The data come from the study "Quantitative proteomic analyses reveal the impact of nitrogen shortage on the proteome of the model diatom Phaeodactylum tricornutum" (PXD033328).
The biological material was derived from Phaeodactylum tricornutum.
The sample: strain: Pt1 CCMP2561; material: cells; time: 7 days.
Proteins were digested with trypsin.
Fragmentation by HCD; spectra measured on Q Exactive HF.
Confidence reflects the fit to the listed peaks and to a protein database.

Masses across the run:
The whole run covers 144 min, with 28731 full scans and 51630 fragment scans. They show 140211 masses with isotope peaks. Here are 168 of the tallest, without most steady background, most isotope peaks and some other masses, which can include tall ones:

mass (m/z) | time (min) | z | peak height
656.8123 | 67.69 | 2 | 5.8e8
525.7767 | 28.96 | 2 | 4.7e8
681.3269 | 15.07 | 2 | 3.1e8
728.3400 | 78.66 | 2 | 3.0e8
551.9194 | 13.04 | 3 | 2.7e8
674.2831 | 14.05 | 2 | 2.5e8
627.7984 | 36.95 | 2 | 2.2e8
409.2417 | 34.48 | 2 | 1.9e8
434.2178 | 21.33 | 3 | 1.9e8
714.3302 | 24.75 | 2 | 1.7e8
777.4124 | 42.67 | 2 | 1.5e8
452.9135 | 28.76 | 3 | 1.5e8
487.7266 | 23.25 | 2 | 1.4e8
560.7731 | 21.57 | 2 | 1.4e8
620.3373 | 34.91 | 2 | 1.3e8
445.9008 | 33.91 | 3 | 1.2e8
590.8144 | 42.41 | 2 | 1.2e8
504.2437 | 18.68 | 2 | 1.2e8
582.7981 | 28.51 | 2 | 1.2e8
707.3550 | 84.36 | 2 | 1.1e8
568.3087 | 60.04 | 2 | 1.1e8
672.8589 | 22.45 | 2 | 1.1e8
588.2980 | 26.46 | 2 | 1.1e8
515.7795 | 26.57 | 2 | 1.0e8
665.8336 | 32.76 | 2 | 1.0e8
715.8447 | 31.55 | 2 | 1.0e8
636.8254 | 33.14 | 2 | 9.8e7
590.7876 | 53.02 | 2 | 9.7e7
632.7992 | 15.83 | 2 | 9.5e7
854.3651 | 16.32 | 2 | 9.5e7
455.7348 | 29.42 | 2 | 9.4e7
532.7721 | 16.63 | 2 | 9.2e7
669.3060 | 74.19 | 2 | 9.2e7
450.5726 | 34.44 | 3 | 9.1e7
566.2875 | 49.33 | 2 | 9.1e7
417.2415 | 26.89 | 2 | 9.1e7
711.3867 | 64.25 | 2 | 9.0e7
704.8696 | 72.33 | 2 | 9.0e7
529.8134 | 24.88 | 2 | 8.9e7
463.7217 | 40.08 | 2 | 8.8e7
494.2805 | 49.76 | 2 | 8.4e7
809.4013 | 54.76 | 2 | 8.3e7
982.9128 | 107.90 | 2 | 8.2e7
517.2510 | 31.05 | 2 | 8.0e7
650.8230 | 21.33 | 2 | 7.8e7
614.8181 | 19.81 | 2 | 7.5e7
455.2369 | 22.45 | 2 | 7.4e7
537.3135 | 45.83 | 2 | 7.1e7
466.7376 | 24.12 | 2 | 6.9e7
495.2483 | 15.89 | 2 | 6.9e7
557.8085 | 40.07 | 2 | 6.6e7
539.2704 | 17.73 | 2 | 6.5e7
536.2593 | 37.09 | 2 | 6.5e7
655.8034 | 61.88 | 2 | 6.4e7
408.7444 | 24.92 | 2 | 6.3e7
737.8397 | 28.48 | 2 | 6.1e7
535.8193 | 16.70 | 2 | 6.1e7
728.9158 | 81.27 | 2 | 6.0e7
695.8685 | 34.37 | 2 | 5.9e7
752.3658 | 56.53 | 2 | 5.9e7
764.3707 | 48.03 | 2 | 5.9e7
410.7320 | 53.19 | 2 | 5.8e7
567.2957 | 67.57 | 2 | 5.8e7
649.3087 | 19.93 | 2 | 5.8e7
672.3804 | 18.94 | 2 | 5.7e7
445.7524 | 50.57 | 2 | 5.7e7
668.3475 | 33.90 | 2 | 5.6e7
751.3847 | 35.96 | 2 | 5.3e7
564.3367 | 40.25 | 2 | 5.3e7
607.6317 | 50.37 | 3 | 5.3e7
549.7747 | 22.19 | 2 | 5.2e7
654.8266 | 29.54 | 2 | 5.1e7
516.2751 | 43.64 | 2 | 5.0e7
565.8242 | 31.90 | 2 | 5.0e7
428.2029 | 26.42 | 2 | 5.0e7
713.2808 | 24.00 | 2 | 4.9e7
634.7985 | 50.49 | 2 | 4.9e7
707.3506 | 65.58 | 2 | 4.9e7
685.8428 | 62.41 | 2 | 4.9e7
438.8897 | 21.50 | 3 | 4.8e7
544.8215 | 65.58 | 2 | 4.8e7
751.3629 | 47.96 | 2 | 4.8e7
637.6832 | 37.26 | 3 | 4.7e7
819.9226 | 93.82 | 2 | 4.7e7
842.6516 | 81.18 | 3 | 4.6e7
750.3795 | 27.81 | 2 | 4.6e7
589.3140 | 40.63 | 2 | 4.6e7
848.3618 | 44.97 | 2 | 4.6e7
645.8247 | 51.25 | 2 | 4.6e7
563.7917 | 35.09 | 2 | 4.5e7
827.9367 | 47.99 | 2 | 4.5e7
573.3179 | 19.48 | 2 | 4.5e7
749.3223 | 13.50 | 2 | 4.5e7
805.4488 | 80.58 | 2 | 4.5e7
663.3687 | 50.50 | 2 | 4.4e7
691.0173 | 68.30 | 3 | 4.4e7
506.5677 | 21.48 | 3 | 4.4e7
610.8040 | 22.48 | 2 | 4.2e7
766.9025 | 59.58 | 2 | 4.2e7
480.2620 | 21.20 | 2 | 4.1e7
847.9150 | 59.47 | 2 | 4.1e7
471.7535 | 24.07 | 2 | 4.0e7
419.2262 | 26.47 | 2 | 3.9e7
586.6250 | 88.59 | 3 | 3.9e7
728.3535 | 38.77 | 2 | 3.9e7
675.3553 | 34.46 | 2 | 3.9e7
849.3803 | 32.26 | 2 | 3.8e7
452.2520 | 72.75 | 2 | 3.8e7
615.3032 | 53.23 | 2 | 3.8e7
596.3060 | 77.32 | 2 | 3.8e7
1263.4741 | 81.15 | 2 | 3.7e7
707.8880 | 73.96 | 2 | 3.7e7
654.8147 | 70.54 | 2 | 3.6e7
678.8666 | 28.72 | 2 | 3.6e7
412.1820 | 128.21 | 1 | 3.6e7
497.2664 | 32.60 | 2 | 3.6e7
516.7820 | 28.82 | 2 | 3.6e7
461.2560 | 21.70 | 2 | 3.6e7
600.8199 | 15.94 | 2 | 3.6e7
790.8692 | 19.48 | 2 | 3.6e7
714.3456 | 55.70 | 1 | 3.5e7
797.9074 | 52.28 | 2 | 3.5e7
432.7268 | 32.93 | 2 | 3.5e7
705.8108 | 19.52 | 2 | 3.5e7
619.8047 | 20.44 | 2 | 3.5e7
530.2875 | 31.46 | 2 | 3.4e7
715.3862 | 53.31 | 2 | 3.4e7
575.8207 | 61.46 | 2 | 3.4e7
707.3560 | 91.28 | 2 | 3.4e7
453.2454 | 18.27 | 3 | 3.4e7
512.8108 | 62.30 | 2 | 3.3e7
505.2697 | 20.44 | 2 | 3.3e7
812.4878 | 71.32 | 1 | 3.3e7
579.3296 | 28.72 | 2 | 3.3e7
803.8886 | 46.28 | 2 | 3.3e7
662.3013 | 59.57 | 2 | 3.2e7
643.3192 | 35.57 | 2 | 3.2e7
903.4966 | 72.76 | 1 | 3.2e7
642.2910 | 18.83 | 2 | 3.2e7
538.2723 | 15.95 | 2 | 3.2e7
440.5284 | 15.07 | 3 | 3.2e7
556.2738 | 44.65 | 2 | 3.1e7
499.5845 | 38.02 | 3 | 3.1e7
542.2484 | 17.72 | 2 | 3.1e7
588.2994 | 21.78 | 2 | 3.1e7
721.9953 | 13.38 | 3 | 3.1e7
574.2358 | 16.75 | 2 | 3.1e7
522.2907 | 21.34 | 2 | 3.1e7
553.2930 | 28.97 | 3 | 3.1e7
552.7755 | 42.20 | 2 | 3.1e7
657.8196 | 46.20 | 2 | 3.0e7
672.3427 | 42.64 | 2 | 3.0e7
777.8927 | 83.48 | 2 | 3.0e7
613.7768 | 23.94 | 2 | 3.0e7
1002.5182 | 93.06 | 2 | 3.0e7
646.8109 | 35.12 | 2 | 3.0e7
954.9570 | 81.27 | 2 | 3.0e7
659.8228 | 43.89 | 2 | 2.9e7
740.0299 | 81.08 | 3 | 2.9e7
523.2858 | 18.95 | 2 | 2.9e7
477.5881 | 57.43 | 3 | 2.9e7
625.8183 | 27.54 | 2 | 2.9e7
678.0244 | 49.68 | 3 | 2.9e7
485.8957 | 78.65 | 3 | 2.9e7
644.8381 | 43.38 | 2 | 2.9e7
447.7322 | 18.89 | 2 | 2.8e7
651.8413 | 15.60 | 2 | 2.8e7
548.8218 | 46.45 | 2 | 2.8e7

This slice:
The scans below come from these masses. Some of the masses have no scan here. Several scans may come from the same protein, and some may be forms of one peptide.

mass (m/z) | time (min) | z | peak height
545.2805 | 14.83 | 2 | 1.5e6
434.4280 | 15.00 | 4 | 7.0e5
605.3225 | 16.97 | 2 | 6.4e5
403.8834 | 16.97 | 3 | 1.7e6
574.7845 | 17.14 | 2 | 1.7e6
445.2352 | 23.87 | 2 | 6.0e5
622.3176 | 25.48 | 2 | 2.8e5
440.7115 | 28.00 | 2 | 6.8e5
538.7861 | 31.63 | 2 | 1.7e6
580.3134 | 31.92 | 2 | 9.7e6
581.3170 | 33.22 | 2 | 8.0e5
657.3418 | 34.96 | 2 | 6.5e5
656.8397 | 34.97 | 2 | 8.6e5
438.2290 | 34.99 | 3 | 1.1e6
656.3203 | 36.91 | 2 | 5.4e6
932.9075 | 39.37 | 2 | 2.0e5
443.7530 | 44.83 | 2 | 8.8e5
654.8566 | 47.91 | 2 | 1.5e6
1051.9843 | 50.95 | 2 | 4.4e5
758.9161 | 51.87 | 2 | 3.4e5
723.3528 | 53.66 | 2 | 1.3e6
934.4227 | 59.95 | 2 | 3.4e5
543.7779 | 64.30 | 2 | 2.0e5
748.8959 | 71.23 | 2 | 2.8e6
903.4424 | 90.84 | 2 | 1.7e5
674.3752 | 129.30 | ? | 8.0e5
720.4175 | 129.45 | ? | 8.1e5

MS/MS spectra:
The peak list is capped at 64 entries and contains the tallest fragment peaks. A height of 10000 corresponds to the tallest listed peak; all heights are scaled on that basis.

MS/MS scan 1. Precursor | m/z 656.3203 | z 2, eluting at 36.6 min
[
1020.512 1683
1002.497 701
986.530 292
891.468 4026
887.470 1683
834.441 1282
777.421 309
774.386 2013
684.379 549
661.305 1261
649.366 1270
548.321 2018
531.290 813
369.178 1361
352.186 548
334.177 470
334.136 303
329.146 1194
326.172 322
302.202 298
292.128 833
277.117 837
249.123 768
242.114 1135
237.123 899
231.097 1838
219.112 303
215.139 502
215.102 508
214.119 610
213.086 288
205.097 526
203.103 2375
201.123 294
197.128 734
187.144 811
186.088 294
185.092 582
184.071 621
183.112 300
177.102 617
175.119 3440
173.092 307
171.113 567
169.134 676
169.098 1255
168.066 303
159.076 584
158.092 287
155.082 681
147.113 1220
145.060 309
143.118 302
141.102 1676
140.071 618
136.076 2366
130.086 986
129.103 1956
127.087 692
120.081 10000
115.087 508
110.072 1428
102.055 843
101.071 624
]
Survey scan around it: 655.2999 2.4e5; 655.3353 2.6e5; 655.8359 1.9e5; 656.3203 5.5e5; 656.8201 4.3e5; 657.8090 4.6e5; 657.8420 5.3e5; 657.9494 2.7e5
Proposed peptide: SGFEGGQTPLYR
P(correct): 0.99
Fragment annotation: y_1 at 175.119, y_4 at 548.321, y_5 at 649.366, y_6 at 777.421, y_7 at 834.441, y_8 at 891.468, y_9 at 1020.512, b_2 at 145.060, b_3 at 292.128, y_1-NH3 at 158.092, y_4-NH3 at 531.290, y_9-H2O at 1002.497, internal GF-CO at 177.102, internal GQ at 186.088, internal GF at 205.097, internal FE-CO at 249.123, internal FE at 277.117, Imm-Q at 101.071, Imm-E at 102.055, Imm-F at 120.081, Imm-Y at 136.076

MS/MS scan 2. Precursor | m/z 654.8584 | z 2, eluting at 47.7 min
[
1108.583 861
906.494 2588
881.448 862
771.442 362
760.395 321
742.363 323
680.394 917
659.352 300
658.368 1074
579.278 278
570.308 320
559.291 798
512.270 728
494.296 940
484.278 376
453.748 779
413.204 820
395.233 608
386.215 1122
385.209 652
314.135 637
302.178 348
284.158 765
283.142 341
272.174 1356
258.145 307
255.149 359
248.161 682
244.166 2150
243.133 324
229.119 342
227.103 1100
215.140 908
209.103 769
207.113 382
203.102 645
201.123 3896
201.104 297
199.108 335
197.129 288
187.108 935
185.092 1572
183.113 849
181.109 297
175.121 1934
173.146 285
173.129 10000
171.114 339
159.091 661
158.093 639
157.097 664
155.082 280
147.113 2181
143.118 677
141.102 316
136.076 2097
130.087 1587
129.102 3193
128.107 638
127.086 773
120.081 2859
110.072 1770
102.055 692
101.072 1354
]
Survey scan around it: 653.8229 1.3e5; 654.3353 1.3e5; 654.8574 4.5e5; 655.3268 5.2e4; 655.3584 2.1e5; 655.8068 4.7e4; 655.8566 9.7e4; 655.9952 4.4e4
Proposed peptide: TVTTPESVVFTK
P(correct): 0.99
Fragment annotation: y_1 at 147.113, y_2 at 248.161, y_3 at 395.233, y_4 at 494.296, y_6 at 680.394, y_8 at 906.494, y_8++ at 453.748, y_10 at 1108.583, b_2 at 201.123, y_1-H2O at 129.102, y_1-NH3 at 130.087, b_2-H2O at 183.113, b_3-H2O at 284.158, b_4-H2O at 385.209, a_2 at 173.129, internal TP-CO at 171.114, internal TT-H2O at 185.092, internal SV at 187.108, internal TP at 199.108, internal TT at 203.102, internal PE at 227.103, internal PES at 314.135, internal PESV at 413.204, internal PESVV at 512.270, Imm-E at 102.055, Imm-F at 120.081

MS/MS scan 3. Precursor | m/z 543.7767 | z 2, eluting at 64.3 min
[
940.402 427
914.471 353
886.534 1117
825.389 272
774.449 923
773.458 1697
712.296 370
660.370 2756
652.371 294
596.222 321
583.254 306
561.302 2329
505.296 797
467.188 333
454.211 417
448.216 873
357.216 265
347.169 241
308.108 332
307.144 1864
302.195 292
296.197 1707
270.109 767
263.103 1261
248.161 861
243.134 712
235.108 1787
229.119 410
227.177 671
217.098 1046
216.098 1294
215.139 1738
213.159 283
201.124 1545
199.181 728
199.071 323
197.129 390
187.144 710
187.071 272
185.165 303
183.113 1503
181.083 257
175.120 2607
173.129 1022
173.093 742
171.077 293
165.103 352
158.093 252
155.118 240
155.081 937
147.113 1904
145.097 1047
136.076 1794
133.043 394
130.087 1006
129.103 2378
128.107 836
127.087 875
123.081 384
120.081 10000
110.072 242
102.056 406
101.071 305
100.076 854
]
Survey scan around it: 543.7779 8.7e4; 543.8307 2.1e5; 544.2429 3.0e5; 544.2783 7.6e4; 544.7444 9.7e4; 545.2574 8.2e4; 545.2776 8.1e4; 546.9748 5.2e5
Proposed peptide: ATDFFGSLTK
P(correct): 0.99
Fragment annotation: y_1 at 147.113, y_2 at 248.161, y_5 at 505.296, y_6 at 652.371, y_8 at 914.471, b_2 at 173.093, y_1-H2O at 129.103, y_1-NH3 at 130.087, b_2-H2O at 155.081, b_3-H2O at 270.109, a_2 at 145.097, Imm-F at 120.081

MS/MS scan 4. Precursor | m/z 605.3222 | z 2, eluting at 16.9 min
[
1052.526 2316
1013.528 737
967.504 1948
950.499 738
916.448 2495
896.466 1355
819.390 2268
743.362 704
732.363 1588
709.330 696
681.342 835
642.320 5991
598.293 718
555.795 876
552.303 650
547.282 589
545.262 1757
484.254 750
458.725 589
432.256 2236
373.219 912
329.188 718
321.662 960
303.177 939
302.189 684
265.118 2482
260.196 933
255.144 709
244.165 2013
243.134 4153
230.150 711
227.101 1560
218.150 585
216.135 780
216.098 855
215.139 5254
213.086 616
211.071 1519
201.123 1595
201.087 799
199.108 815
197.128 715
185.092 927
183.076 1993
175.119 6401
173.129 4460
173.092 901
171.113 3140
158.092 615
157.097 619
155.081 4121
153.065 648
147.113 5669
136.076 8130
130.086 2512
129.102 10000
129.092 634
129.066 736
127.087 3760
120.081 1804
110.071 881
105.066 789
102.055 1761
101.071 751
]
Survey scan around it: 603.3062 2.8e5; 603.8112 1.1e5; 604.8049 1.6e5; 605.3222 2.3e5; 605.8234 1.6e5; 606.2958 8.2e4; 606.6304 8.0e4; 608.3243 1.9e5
Proposed peptide: LEASKEEYLK
P(correct): 0.99
Fragment annotation: y_1 at 147.113, y_2 at 260.196, y_4 at 552.303, y_5 at 681.342, y_7 at 896.466, y_8 at 967.504, y_8++ at 484.254, b_2 at 243.134, y_1-H2O at 129.102, y_1-NH3 at 130.086, a_2 at 215.139, Imm-E at 102.055, Imm-Y at 136.076
Probable second peptide in the scan: YEPSNADGLSR, 2+, precursor 604.78. Ions: y_1 at 175.119, y_4 at 432.256, y_5 at 547.282, y_7 at 732.363, y_8 at 819.390, y_9 at 916.448

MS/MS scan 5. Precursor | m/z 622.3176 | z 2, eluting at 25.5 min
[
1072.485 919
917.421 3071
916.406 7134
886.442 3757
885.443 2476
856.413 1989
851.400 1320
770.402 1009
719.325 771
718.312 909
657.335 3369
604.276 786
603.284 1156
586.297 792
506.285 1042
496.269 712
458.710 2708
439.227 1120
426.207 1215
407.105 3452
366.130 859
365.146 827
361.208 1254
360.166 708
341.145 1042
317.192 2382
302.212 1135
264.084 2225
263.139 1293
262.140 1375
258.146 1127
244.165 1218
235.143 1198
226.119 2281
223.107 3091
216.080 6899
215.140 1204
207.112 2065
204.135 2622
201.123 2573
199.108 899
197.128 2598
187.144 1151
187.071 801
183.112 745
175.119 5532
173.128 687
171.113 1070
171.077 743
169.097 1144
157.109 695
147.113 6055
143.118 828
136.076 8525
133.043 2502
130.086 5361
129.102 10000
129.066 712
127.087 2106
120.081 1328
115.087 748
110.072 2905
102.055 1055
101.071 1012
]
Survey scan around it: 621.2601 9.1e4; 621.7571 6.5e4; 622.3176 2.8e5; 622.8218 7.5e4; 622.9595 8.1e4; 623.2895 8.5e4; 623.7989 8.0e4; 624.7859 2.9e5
Proposed peptide: ITIPTDQEGGGR
P(correct): 0.80
Fragment annotation: y_1 at 175.119, y_6 at 603.284, y_7 at 718.312, y_9 at 916.406, y_9++ at 458.710, b_2 at 215.140, y_1-H2O at 157.109, b_2-H2O at 197.128, a_2 at 187.144, Imm-Q at 101.071, Imm-E at 102.055

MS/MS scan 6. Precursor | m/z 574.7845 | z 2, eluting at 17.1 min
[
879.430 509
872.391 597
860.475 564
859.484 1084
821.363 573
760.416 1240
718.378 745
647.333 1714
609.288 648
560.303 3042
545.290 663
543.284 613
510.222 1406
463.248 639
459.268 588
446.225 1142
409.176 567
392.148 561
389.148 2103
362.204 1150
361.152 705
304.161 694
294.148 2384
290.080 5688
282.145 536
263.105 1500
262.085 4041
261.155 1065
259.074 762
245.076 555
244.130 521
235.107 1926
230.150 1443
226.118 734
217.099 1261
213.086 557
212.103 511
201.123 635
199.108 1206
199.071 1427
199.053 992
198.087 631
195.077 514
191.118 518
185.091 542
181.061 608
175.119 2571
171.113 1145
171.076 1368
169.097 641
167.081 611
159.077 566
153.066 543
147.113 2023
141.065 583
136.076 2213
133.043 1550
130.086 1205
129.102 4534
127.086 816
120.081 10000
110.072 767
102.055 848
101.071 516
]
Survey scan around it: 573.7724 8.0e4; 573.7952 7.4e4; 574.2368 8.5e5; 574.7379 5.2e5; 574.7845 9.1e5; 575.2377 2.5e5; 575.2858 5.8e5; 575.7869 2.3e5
Proposed peptide: C(cam)EVLSPTTNK
P(correct): 0.99
Fragment annotation: y_1 at 147.113, y_2 at 261.155, y_3 at 362.204, y_4 at 463.248, y_5 at 560.303, y_6 at 647.333, y_7 at 760.416, y_8 at 859.484, b_2 at 290.080, b_3 at 389.148, y_1-H2O at 129.102, y_1-NH3 at 130.086, y_2-NH3 at 244.130, y_4-NH3 at 446.225, a_1 at 133.043, a_2 at 262.085, a_3 at 361.152, Imm-E at 102.055

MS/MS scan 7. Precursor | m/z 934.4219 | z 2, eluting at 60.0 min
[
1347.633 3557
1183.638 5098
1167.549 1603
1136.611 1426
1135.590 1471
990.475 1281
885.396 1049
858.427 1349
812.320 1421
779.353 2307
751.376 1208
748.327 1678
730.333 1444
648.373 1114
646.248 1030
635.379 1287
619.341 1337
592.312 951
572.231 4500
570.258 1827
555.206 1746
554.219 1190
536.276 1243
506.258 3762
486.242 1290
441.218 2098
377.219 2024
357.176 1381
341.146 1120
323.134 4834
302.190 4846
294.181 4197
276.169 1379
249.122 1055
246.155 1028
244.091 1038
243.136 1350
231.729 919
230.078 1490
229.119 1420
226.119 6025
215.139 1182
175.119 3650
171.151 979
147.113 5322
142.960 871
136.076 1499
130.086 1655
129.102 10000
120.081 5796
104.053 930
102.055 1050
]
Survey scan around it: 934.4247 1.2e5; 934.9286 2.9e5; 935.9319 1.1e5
Proposed peptide: (ac)-GDNKDELDQQIEM(ox)FK
P(correct): 0.90
Fragment annotation: y_1 at 147.113, y_2 at 294.181, y_3 at 441.218, y_4 at 570.258, b_5 at 572.231, y_1-H2O at 129.102, y_1-NH3 at 130.086, y_2-H2O at 276.169, y_3-CH4SO at 377.219, y_4-CH4SO at 506.258, y_5-CH4SO at 619.341, y_11-CH4SO at 1347.633, b_5-H2O at 554.219, b_5-NH3 at 555.206, internal LDQ at 357.176, Imm-E at 102.055, Imm-M at 104.053, Imm-F at 120.081

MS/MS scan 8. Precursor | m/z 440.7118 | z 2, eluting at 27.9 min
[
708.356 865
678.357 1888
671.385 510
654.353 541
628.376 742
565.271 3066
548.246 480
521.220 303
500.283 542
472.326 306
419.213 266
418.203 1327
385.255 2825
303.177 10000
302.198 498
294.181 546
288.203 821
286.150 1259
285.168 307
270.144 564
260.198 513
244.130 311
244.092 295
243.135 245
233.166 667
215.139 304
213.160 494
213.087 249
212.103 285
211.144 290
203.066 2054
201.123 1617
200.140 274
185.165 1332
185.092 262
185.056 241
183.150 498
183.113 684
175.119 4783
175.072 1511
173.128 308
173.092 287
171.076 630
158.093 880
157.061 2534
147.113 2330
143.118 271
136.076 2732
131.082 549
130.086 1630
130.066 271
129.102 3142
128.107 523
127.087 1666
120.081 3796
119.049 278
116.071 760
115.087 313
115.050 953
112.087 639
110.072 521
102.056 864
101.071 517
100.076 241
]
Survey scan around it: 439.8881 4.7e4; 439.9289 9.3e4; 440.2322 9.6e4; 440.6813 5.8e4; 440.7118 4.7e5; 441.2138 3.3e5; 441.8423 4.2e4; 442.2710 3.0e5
Proposed peptide: SDLFDQR
P(correct): 0.99
Fragment annotation: y_1 at 175.119, y_2 at 303.177, y_3 at 418.203, y_4 at 565.271, y_5 at 678.357, b_2 at 203.066, y_1-NH3 at 158.093, y_2-H2O at 285.168, y_2-NH3 at 286.150, y_4-NH3 at 548.246, b_2-H2O at 185.056, a_2 at 175.072, internal DQ at 244.092, Imm-Q at 101.071, Imm-R-NH3 at 112.087, Imm-F at 120.081

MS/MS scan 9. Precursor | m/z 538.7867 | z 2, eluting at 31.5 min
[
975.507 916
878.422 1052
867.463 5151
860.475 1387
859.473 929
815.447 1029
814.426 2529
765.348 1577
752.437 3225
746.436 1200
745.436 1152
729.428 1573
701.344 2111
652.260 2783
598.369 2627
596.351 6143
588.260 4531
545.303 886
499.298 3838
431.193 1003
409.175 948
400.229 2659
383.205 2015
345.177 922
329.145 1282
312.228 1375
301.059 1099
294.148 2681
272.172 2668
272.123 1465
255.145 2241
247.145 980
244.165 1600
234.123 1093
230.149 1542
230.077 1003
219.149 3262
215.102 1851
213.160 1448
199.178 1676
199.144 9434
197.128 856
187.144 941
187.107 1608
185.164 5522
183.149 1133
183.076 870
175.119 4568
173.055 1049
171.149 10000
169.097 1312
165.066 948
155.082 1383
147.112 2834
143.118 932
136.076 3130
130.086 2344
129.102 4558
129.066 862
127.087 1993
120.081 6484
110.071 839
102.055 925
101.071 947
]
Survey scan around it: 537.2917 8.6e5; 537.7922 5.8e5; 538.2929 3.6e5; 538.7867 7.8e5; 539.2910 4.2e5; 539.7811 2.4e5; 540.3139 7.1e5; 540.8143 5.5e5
Proposed peptide: VVLLGADDM(ox)K
P(correct): 0.99
Fragment annotation: y_1 at 147.112, y_2 at 294.148, y_3 at 409.175, y_6 at 652.260, y_7 at 765.348, y_8 at 878.422, b_2 at 199.144, b_3 at 312.228, y_1-H2O at 129.102, y_1-NH3 at 130.086, y_2-CH4SO at 230.149, y_3-CH4SO at 345.177, y_6-CH4SO at 588.260, y_7-CH4SO at 701.344, y_8-CH4SO at 814.426, a_2 at 171.149

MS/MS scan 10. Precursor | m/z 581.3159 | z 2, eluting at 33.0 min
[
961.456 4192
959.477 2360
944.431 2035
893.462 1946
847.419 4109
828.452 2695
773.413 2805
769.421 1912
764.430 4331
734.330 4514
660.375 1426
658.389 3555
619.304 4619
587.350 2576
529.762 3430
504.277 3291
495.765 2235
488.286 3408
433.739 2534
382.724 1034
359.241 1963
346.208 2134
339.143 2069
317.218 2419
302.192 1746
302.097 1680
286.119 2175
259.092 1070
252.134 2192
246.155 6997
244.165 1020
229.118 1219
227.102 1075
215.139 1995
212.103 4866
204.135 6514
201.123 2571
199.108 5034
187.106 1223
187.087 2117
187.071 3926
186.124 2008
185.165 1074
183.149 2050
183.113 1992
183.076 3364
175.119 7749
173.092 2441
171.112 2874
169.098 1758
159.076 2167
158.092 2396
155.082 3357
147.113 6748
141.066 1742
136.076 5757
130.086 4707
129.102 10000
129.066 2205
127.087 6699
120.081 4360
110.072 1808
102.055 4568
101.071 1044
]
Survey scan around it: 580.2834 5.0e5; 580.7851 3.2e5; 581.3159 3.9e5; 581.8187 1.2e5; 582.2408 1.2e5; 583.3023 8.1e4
Proposed peptide: TLAVLC(cam)ESLR
P(correct): 0.35
Other candidates: LTDRETSLAR (0.05)
Fragment annotation for the first candidate: y_1 at 175.119, y_4 at 504.277, b_2 at 215.139, y_1-NH3 at 158.092, Imm-E at 102.055

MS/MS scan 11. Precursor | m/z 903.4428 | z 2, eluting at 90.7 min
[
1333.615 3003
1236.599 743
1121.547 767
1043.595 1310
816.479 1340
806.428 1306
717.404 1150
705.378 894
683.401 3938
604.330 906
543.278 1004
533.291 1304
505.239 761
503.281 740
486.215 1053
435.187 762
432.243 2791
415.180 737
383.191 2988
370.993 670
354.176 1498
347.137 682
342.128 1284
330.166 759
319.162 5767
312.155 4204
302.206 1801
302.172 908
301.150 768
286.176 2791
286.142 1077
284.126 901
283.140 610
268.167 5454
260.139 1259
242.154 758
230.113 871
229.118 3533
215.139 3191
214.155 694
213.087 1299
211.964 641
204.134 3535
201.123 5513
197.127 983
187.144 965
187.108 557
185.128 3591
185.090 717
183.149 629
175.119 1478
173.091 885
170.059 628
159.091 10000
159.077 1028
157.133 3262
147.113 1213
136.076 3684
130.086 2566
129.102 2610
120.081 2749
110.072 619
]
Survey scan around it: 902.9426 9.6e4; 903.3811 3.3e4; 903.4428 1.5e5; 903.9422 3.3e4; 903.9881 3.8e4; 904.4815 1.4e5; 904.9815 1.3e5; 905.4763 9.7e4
Proposed peptide: ALTWPDEWTATTIDGK picked at isotope +1
P(correct): 0.99
Fragment annotation: y_1 at 147.113, y_2 at 204.134, y_3 at 319.162, y_4 at 432.243, y_5 at 533.291, y_7 at 705.378, y_8 at 806.428, y_10 at 1121.547, y_12 at 1333.615, b_2 at 185.128, b_3 at 286.176, y_1-H2O at 129.102, y_1-NH3 at 130.086, y_2-NH3 at 187.108, y_3-H2O at 301.150, b_3-H2O at 268.167, a_2 at 157.133, internal TA at 173.091, internal PD-CO at 185.090, internal LT-CO at 187.144, internal LT-H2O at 197.127, internal ID-CO at 201.123, internal PD at 213.087, internal LT at 215.139, internal ID at 229.118, internal TID-H2O at 312.155, internal TID at 330.166, internal PDE at 342.128, Imm-W at 159.091

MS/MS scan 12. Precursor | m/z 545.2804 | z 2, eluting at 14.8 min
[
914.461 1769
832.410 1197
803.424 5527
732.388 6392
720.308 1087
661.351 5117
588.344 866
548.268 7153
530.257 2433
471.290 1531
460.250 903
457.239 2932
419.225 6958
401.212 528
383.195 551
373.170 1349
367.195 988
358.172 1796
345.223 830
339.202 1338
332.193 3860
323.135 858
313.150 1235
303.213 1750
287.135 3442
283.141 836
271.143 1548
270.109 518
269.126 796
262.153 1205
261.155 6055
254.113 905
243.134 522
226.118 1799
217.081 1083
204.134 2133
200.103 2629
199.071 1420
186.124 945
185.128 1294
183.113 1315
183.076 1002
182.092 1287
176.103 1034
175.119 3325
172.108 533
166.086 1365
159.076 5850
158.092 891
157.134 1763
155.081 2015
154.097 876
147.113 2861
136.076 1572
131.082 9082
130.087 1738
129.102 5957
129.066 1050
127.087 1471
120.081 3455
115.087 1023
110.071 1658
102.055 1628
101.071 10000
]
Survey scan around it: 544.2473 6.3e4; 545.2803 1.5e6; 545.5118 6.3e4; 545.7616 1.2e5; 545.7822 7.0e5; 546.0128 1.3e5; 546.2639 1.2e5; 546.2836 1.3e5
Proposed peptide: SAQAAIESAGGK
P(correct): 0.99
Fragment annotation: y_1 at 147.113, y_2 at 204.134, y_3 at 261.155, y_4 at 332.193, y_5 at 419.225, y_6 at 548.268, y_7 at 661.351, y_8 at 732.388, y_9 at 803.424, b_2 at 159.076, b_3 at 287.135, b_4 at 358.172, y_1-H2O at 129.102, y_1-NH3 at 130.087, y_2-H2O at 186.124, y_5-H2O at 401.212, y_6-H2O at 530.257, y_10-NH3 at 914.461, y_10-H2O++ at 457.239, b_3-H2O at 269.126, b_3-NH3 at 270.109, a_2 at 131.082, internal AG at 129.066, internal AI-CO at 157.134, internal AQ-CO at 172.108, internal AI at 185.128, internal ES-H2O at 199.071, internal AQ at 200.103, internal ES at 217.081, internal IE at 243.134, internal AQA at 271.143, Imm-Q at 101.071, Imm-E at 102.055

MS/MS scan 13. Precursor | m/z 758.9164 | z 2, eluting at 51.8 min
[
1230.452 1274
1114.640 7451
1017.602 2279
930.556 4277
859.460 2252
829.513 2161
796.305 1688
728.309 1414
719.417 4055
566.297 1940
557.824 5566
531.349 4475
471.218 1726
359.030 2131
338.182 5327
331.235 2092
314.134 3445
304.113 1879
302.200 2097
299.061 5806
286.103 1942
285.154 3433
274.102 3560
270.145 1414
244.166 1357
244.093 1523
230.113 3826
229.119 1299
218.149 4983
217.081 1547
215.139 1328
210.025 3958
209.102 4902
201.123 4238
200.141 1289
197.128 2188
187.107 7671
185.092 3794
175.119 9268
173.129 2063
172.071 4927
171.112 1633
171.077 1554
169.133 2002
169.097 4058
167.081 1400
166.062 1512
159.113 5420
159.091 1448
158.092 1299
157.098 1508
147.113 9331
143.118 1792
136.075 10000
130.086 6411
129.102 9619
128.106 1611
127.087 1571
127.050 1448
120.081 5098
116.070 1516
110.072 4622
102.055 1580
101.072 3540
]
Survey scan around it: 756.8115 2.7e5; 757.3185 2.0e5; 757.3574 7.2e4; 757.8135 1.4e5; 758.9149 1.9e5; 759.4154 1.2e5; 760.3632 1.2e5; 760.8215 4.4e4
Proposed peptide: VSTDPSTGQISLLAK
P(correct): 0.99
Fragment annotation: y_1 at 147.113, y_2 at 218.149, y_3 at 331.235, y_5 at 531.349, y_8 at 829.513, y_9 at 930.556, y_10 at 1017.602, y_11 at 1114.640, y_11++ at 557.824, b_2 at 187.107, y_1-H2O at 129.102, y_1-NH3 at 130.086, y_2-NH3 at 201.123, b_2-H2O at 169.097, b_3-H2O at 270.145, a_2 at 159.113, internal STD-H2O at 286.103, internal STD at 304.113, internal TDP at 314.134, internal PSTGQ at 471.218, Imm-Q at 101.072

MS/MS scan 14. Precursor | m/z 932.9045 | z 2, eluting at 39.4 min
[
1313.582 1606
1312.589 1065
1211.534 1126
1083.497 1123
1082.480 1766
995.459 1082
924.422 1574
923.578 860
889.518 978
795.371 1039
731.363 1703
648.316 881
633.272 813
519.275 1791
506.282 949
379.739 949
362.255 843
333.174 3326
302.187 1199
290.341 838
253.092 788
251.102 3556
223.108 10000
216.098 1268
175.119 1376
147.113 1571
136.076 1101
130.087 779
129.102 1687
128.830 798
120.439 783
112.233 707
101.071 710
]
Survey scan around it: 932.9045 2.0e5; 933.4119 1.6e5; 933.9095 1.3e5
Proposed peptide: SYSSQTESAEFESVADK
P(correct): 0.99
Fragment annotation: y_1 at 147.113, y_3 at 333.174, y_5 at 519.275, y_6 at 648.316, y_7 at 795.371, y_8 at 924.422, y_9 at 995.459, y_10 at 1082.480, y_11 at 1211.534, y_12 at 1312.589, b_2 at 251.102, y_1-H2O at 129.102, y_1-NH3 at 130.087, a_2 at 223.108, internal SQ at 216.098, Imm-Q at 101.071, Imm-Y at 136.076, y_12 iso1 at 1313.582

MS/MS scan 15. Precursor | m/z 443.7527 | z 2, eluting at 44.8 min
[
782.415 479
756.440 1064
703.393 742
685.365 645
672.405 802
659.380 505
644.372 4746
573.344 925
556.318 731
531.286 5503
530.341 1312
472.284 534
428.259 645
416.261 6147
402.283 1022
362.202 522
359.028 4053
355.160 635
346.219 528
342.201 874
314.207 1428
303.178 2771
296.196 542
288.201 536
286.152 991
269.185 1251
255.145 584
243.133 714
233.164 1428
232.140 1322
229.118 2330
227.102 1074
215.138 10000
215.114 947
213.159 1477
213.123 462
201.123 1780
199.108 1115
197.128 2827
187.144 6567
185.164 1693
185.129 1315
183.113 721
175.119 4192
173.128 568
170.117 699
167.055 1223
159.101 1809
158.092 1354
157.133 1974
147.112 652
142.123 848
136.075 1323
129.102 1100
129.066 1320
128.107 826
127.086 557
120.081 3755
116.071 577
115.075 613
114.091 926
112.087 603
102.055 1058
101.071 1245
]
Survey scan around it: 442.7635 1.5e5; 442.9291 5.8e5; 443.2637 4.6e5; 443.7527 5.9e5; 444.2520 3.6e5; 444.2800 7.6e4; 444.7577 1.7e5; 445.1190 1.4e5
Proposed peptide: EILDLAGR
P(correct): 0.99
Fragment annotation: y_1 at 175.119, y_2 at 232.140, y_3 at 303.178, y_4 at 416.261, y_5 at 531.286, y_6 at 644.372, b_2 at 243.133, y_1-NH3 at 158.092, y_2-NH3 at 215.114, y_3-NH3 at 286.152, a_1 at 102.055, a_2 at 215.138, internal ILD at 342.201, Imm-R-NH3 at 112.087

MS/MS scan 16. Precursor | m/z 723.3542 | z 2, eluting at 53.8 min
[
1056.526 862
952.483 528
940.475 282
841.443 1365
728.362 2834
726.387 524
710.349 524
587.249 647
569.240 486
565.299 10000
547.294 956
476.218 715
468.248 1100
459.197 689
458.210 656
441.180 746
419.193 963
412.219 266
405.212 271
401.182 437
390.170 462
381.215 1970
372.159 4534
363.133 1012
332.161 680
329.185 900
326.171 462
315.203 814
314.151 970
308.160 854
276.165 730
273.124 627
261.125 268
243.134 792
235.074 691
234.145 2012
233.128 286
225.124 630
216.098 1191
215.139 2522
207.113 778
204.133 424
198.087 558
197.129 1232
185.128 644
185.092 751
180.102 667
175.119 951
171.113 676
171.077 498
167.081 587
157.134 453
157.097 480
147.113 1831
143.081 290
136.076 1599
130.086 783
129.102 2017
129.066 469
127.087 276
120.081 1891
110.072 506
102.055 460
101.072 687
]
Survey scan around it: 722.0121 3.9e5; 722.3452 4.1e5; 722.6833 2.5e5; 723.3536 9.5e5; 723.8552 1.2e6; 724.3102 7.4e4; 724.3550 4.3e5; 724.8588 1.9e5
Proposed peptide: ELM(ox)SQLYPSFSK
P(correct): 0.99
Fragment annotation: y_1 at 147.113, y_2 at 234.145, y_3 at 381.215, y_4 at 468.248, y_5 at 565.299, y_6 at 728.362, y_7 at 841.443, b_2 at 243.134, b_3 at 390.170, y_1-H2O at 129.102, y_1-NH3 at 130.086, y_6-H2O at 710.349, y_7-H2O++ at 412.219, y_8-NH3 at 952.483, b_2-H2O at 225.124, b_3-CH4SO at 326.171, b_3-H2O at 372.159, b_5-H2O at 587.249, a_1 at 102.055, a_2 at 215.139, internal PS-CO at 157.097, internal PS-H2O at 167.081, internal PS at 185.092, internal SQ-H2O at 198.087, internal SQ at 216.098, internal M(ox)S at 235.074, internal LM(ox) at 261.125, internal PSF-H2O at 314.151, internal SQL at 329.185, internal PSF at 332.161, internal M(ox)SQ at 363.133, internal QLY at 405.212, internal PSFS at 419.193, internal LM(ox)SQ at 476.218, Imm-Q at 101.072, Imm-F at 120.081, Imm-Y at 136.076

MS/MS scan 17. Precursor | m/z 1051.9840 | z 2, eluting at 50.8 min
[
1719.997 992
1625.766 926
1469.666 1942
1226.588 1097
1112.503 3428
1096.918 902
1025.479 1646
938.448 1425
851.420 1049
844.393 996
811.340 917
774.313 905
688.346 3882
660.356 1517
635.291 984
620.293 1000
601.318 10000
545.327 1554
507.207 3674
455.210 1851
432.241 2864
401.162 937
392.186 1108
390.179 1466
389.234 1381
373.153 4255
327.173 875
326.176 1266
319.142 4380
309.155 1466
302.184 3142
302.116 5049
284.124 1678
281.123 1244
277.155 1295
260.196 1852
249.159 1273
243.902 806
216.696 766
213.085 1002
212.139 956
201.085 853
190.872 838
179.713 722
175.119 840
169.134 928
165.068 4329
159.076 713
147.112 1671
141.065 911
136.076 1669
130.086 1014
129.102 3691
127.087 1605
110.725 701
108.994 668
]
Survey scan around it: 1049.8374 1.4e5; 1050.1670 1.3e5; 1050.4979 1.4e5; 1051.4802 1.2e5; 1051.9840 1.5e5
Proposed peptide: no peptide assigned

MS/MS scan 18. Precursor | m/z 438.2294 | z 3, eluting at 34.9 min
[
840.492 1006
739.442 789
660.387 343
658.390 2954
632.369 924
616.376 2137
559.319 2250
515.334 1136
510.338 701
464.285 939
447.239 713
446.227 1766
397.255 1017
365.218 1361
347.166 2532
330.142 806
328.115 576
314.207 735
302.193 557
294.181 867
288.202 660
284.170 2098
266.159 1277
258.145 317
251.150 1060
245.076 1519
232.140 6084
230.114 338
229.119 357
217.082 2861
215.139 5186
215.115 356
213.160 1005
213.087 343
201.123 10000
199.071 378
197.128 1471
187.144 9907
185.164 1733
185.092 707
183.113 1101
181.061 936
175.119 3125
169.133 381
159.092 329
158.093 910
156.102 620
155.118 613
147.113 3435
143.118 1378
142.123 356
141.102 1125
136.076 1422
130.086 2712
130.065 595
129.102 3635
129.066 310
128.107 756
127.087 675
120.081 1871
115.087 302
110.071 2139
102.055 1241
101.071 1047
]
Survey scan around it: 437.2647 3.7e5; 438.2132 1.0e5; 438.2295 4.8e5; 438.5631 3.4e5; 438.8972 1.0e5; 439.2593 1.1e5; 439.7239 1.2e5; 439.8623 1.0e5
Proposed peptide: DLDETTQILHK
P(correct): 0.99
Fragment annotation: y_1 at 147.113, y_2 at 284.170, y_3 at 397.255, y_4 at 510.338, y_6 at 739.442, y_7 at 840.492, b_2 at 229.119, y_1-H2O at 129.102, y_1-NH3 at 130.086, y_2-H2O at 266.159, a_2 at 201.123, Imm-Q at 101.071, Imm-E at 102.055, Imm-H at 110.071

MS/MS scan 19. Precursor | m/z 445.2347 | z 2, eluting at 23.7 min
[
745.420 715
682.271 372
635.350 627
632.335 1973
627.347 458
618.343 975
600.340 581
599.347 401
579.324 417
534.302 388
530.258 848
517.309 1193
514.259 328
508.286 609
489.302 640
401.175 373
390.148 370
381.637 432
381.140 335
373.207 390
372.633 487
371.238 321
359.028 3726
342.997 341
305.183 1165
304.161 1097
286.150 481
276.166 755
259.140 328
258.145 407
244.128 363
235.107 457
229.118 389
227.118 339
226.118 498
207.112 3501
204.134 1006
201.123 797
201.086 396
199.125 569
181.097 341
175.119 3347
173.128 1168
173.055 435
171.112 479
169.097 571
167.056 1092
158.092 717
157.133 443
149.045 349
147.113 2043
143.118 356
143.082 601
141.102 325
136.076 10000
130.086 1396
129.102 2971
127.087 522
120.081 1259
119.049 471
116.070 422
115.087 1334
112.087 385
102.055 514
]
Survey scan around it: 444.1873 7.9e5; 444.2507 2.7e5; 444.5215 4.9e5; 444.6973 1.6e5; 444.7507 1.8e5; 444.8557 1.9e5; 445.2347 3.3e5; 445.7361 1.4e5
Proposed peptide: DGVEALTGK
P(correct): 0.99
Fragment annotation: y_1 at 147.113, y_2 at 204.134, y_3 at 305.183, y_5 at 489.302, y_6 at 618.343, b_2 at 173.055, y_1-H2O at 129.102, y_1-NH3 at 130.086, y_4-NH3++ at 201.123, y_6-H2O at 600.340, a_3 at 244.128, Imm-E at 102.055

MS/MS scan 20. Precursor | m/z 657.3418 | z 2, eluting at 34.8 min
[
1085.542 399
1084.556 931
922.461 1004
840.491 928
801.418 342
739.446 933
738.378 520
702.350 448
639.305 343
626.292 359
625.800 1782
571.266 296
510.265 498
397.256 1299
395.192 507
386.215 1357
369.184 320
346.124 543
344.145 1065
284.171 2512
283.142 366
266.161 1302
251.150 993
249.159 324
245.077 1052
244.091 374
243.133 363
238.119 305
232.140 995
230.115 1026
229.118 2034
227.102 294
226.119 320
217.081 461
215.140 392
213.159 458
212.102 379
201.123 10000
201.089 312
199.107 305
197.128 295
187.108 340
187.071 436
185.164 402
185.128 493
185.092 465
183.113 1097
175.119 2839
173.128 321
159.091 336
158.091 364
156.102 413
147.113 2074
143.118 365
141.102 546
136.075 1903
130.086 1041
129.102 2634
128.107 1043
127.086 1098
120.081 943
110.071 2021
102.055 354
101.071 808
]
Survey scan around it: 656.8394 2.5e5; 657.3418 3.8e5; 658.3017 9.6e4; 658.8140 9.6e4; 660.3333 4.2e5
Proposed peptide: DLDETTQILHK picked at isotope +1
P(correct): 0.99
Fragment annotation: y_1 at 147.113, y_2 at 284.171, y_3 at 397.256, y_6 at 739.446, y_7 at 840.491, y_9 at 1084.556, b_2 at 229.118, b_3 at 344.145, y_1-H2O at 129.102, y_1-NH3 at 130.086, y_2-H2O at 266.161, a_2 at 201.123, internal TQ-H2O at 212.102, internal DE-CO at 217.081, internal TQ at 230.115, internal DE at 245.077, internal LH at 251.150, internal DET at 346.124, Imm-Q at 101.071, Imm-E at 102.055, Imm-H at 110.071

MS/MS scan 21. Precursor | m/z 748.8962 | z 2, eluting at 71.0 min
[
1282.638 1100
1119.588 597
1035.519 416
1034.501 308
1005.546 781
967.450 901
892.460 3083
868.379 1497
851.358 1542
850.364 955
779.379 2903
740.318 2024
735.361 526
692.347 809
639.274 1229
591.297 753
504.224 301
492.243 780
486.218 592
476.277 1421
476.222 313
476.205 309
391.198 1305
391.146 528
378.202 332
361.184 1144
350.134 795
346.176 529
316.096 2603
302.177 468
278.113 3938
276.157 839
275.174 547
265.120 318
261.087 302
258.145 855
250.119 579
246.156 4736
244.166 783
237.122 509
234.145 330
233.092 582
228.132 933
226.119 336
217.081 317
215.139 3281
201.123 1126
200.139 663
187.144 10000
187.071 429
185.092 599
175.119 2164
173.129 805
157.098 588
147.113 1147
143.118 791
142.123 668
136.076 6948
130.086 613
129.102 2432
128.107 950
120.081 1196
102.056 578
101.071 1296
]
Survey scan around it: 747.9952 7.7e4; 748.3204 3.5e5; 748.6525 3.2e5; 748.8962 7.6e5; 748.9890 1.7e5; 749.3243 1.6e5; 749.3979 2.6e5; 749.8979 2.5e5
Proposed peptide: TIYNIISTDSLEK
P(correct): 0.99
Fragment annotation: y_1 at 147.113, y_2 at 276.157, y_4 at 476.277, y_5 at 591.297, y_6 at 692.347, y_7 at 779.379, y_8 at 892.460, y_9 at 1005.546, y_10 at 1119.588, y_11 at 1282.638, b_2 at 215.139, b_3 at 378.202, b_4 at 492.243, y_1-H2O at 129.102, y_1-NH3 at 130.086, y_2-H2O at 258.145, a_2 at 187.144, internal IS-CO at 173.129, internal NI-CO at 200.139, internal IS at 201.123, internal TD at 217.081, internal NI at 228.132, internal YN-CO at 250.119, internal YN at 278.113, internal STDS at 391.146, internal IYN at 391.198, Imm-E at 102.056, Imm-Y at 136.076
Probable second peptide in the scan: EGM(ox)YGEYTTDLVQTYDDAR, 3+, precursor 748.32. Ions: y_1 at 175.119, b_2 at 187.071, y_2 at 246.156, y_3 at 361.184, y_5 at 639.274, y_6 at 740.318, y_7 at 868.379, y_8 at 967.450

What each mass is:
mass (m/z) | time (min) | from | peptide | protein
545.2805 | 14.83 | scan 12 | SAQAAIESAGGK | Large ribosomal subunit protein uL15/eL18 domain-containing protein (A0A8J9X6P0)
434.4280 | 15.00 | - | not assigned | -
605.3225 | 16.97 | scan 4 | LEASKEEYLK | CRAL-TRIO domain-containing protein (A0A8J9X0J1)
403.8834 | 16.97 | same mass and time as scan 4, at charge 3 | LEASKEEYLK | CRAL-TRIO domain-containing protein (A0A8J9X0J1)
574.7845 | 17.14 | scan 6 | C(cam)EVLSPTTNK | Large ribosomal subunit protein uL15/eL18 domain-containing protein (A0A8J9X6P0)
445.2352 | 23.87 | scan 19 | DGVEALTGK | Methionine aminopeptidase (B7S4C8)
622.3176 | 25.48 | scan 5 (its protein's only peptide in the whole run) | ITIPTDQEGGGR (uncertain) | DUF6816 domain-containing protein (A0A8J9T8B0), if the peptide is right (rests on one peptide)
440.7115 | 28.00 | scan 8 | SDLFDQR | Eukaryotic peptide chain release factor subunit 1 (B7FU01)
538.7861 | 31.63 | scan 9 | VVLLGADDM(ox)K | CRAL-TRIO domain-containing protein (A0A8J9X0J1)
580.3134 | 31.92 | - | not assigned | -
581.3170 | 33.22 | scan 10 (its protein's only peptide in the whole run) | TLAVLC(cam)ESLR (only a guess) | GOST seven transmembrane domain-containing protein (A0A8J9WZB5), if the peptide is right (rests on one peptide)
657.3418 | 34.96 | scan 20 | DLDETTQILHK picked at isotope +1 | Uncharacterized protein (A0A8J9X390)
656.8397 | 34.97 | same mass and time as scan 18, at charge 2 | DLDETTQILHK | Uncharacterized protein (A0A8J9X390)
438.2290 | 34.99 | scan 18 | DLDETTQILHK | Uncharacterized protein (A0A8J9X390)
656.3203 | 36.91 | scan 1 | SGFEGGQTPLYR | Large ribosomal subunit protein uL15/eL18 domain-containing protein (A0A8J9X6P0)
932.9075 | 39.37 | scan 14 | SYSSQTESAEFESVADK | Uncharacterized protein (B7FSN4)
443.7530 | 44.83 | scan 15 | EILDLAGR | Methionine aminopeptidase (B7S4C8)
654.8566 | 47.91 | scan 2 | TVTTPESVVFTK | Uncharacterized protein (A0A8J9X390)
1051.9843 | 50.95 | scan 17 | not assigned | -
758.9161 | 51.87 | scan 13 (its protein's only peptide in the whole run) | VSTDPSTGQISLLAK | Uncharacterized protein (A0A8J9S2K5) (rests on one peptide)
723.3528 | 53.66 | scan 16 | ELM(ox)SQLYPSFSK | psaA
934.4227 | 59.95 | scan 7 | (ac)-GDNKDELDQQIEM(ox)FK | Eukaryotic peptide chain release factor subunit 1 (B7FU01)
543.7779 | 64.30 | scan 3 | ATDFFGSLTK | Uncharacterized protein (B7FSN4)
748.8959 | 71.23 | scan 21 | TIYNIISTDSLEK | Large ribosomal subunit protein uL15/eL18 domain-containing protein (A0A8J9X6P0)
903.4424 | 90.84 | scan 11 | ALTWPDEWTATTIDGK picked at isotope +1 | Methionine aminopeptidase (B7S4C8)
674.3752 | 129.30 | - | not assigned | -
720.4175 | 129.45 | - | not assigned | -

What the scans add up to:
- Scans 1, 6, 12 and 21: 4 peptides of Large ribosomal subunit protein uL15/eL18 domain-containing protein (PTTT1_LOCUS48190, A0A8J9X6P0). These scans cover residues 50-61, 78-90 and 141-162 of its 167 residues.
- Scans 2, 18 and 20: 2 peptides of Uncharacterized protein (PTTT1_LOCUS18811, A0A8J9X390). These scans cover residues 77-88 and 111-121 of its 164 residues.
- Scans 3 and 14: 2 peptides of Uncharacterized protein (PHATRDRAFT_43563, B7FSN4). These scans cover residues 9-25 and 146-155 of its 496 residues.
- Scans 4 and 9: 2 peptides of CRAL-TRIO domain-containing protein (PTTT1_LOCUS11719, A0A8J9X0J1). These scans cover residues 250-259 and 312-321 of its 326 residues.
- Scans 7 and 8: 2 peptides of Eukaryotic peptide chain release factor subunit 1 (PHATRDRAFT_50796, B7FU01). These scans cover residues 2-16 and 240-246 of its 457 residues.
- Scans 11, 15 and 19: 3 peptides of Methionine aminopeptidase (PHATRDRAFT_bd561, B7S4C8). These scans cover residues 95-102, 284-299 and 313-321 of its 363 residues.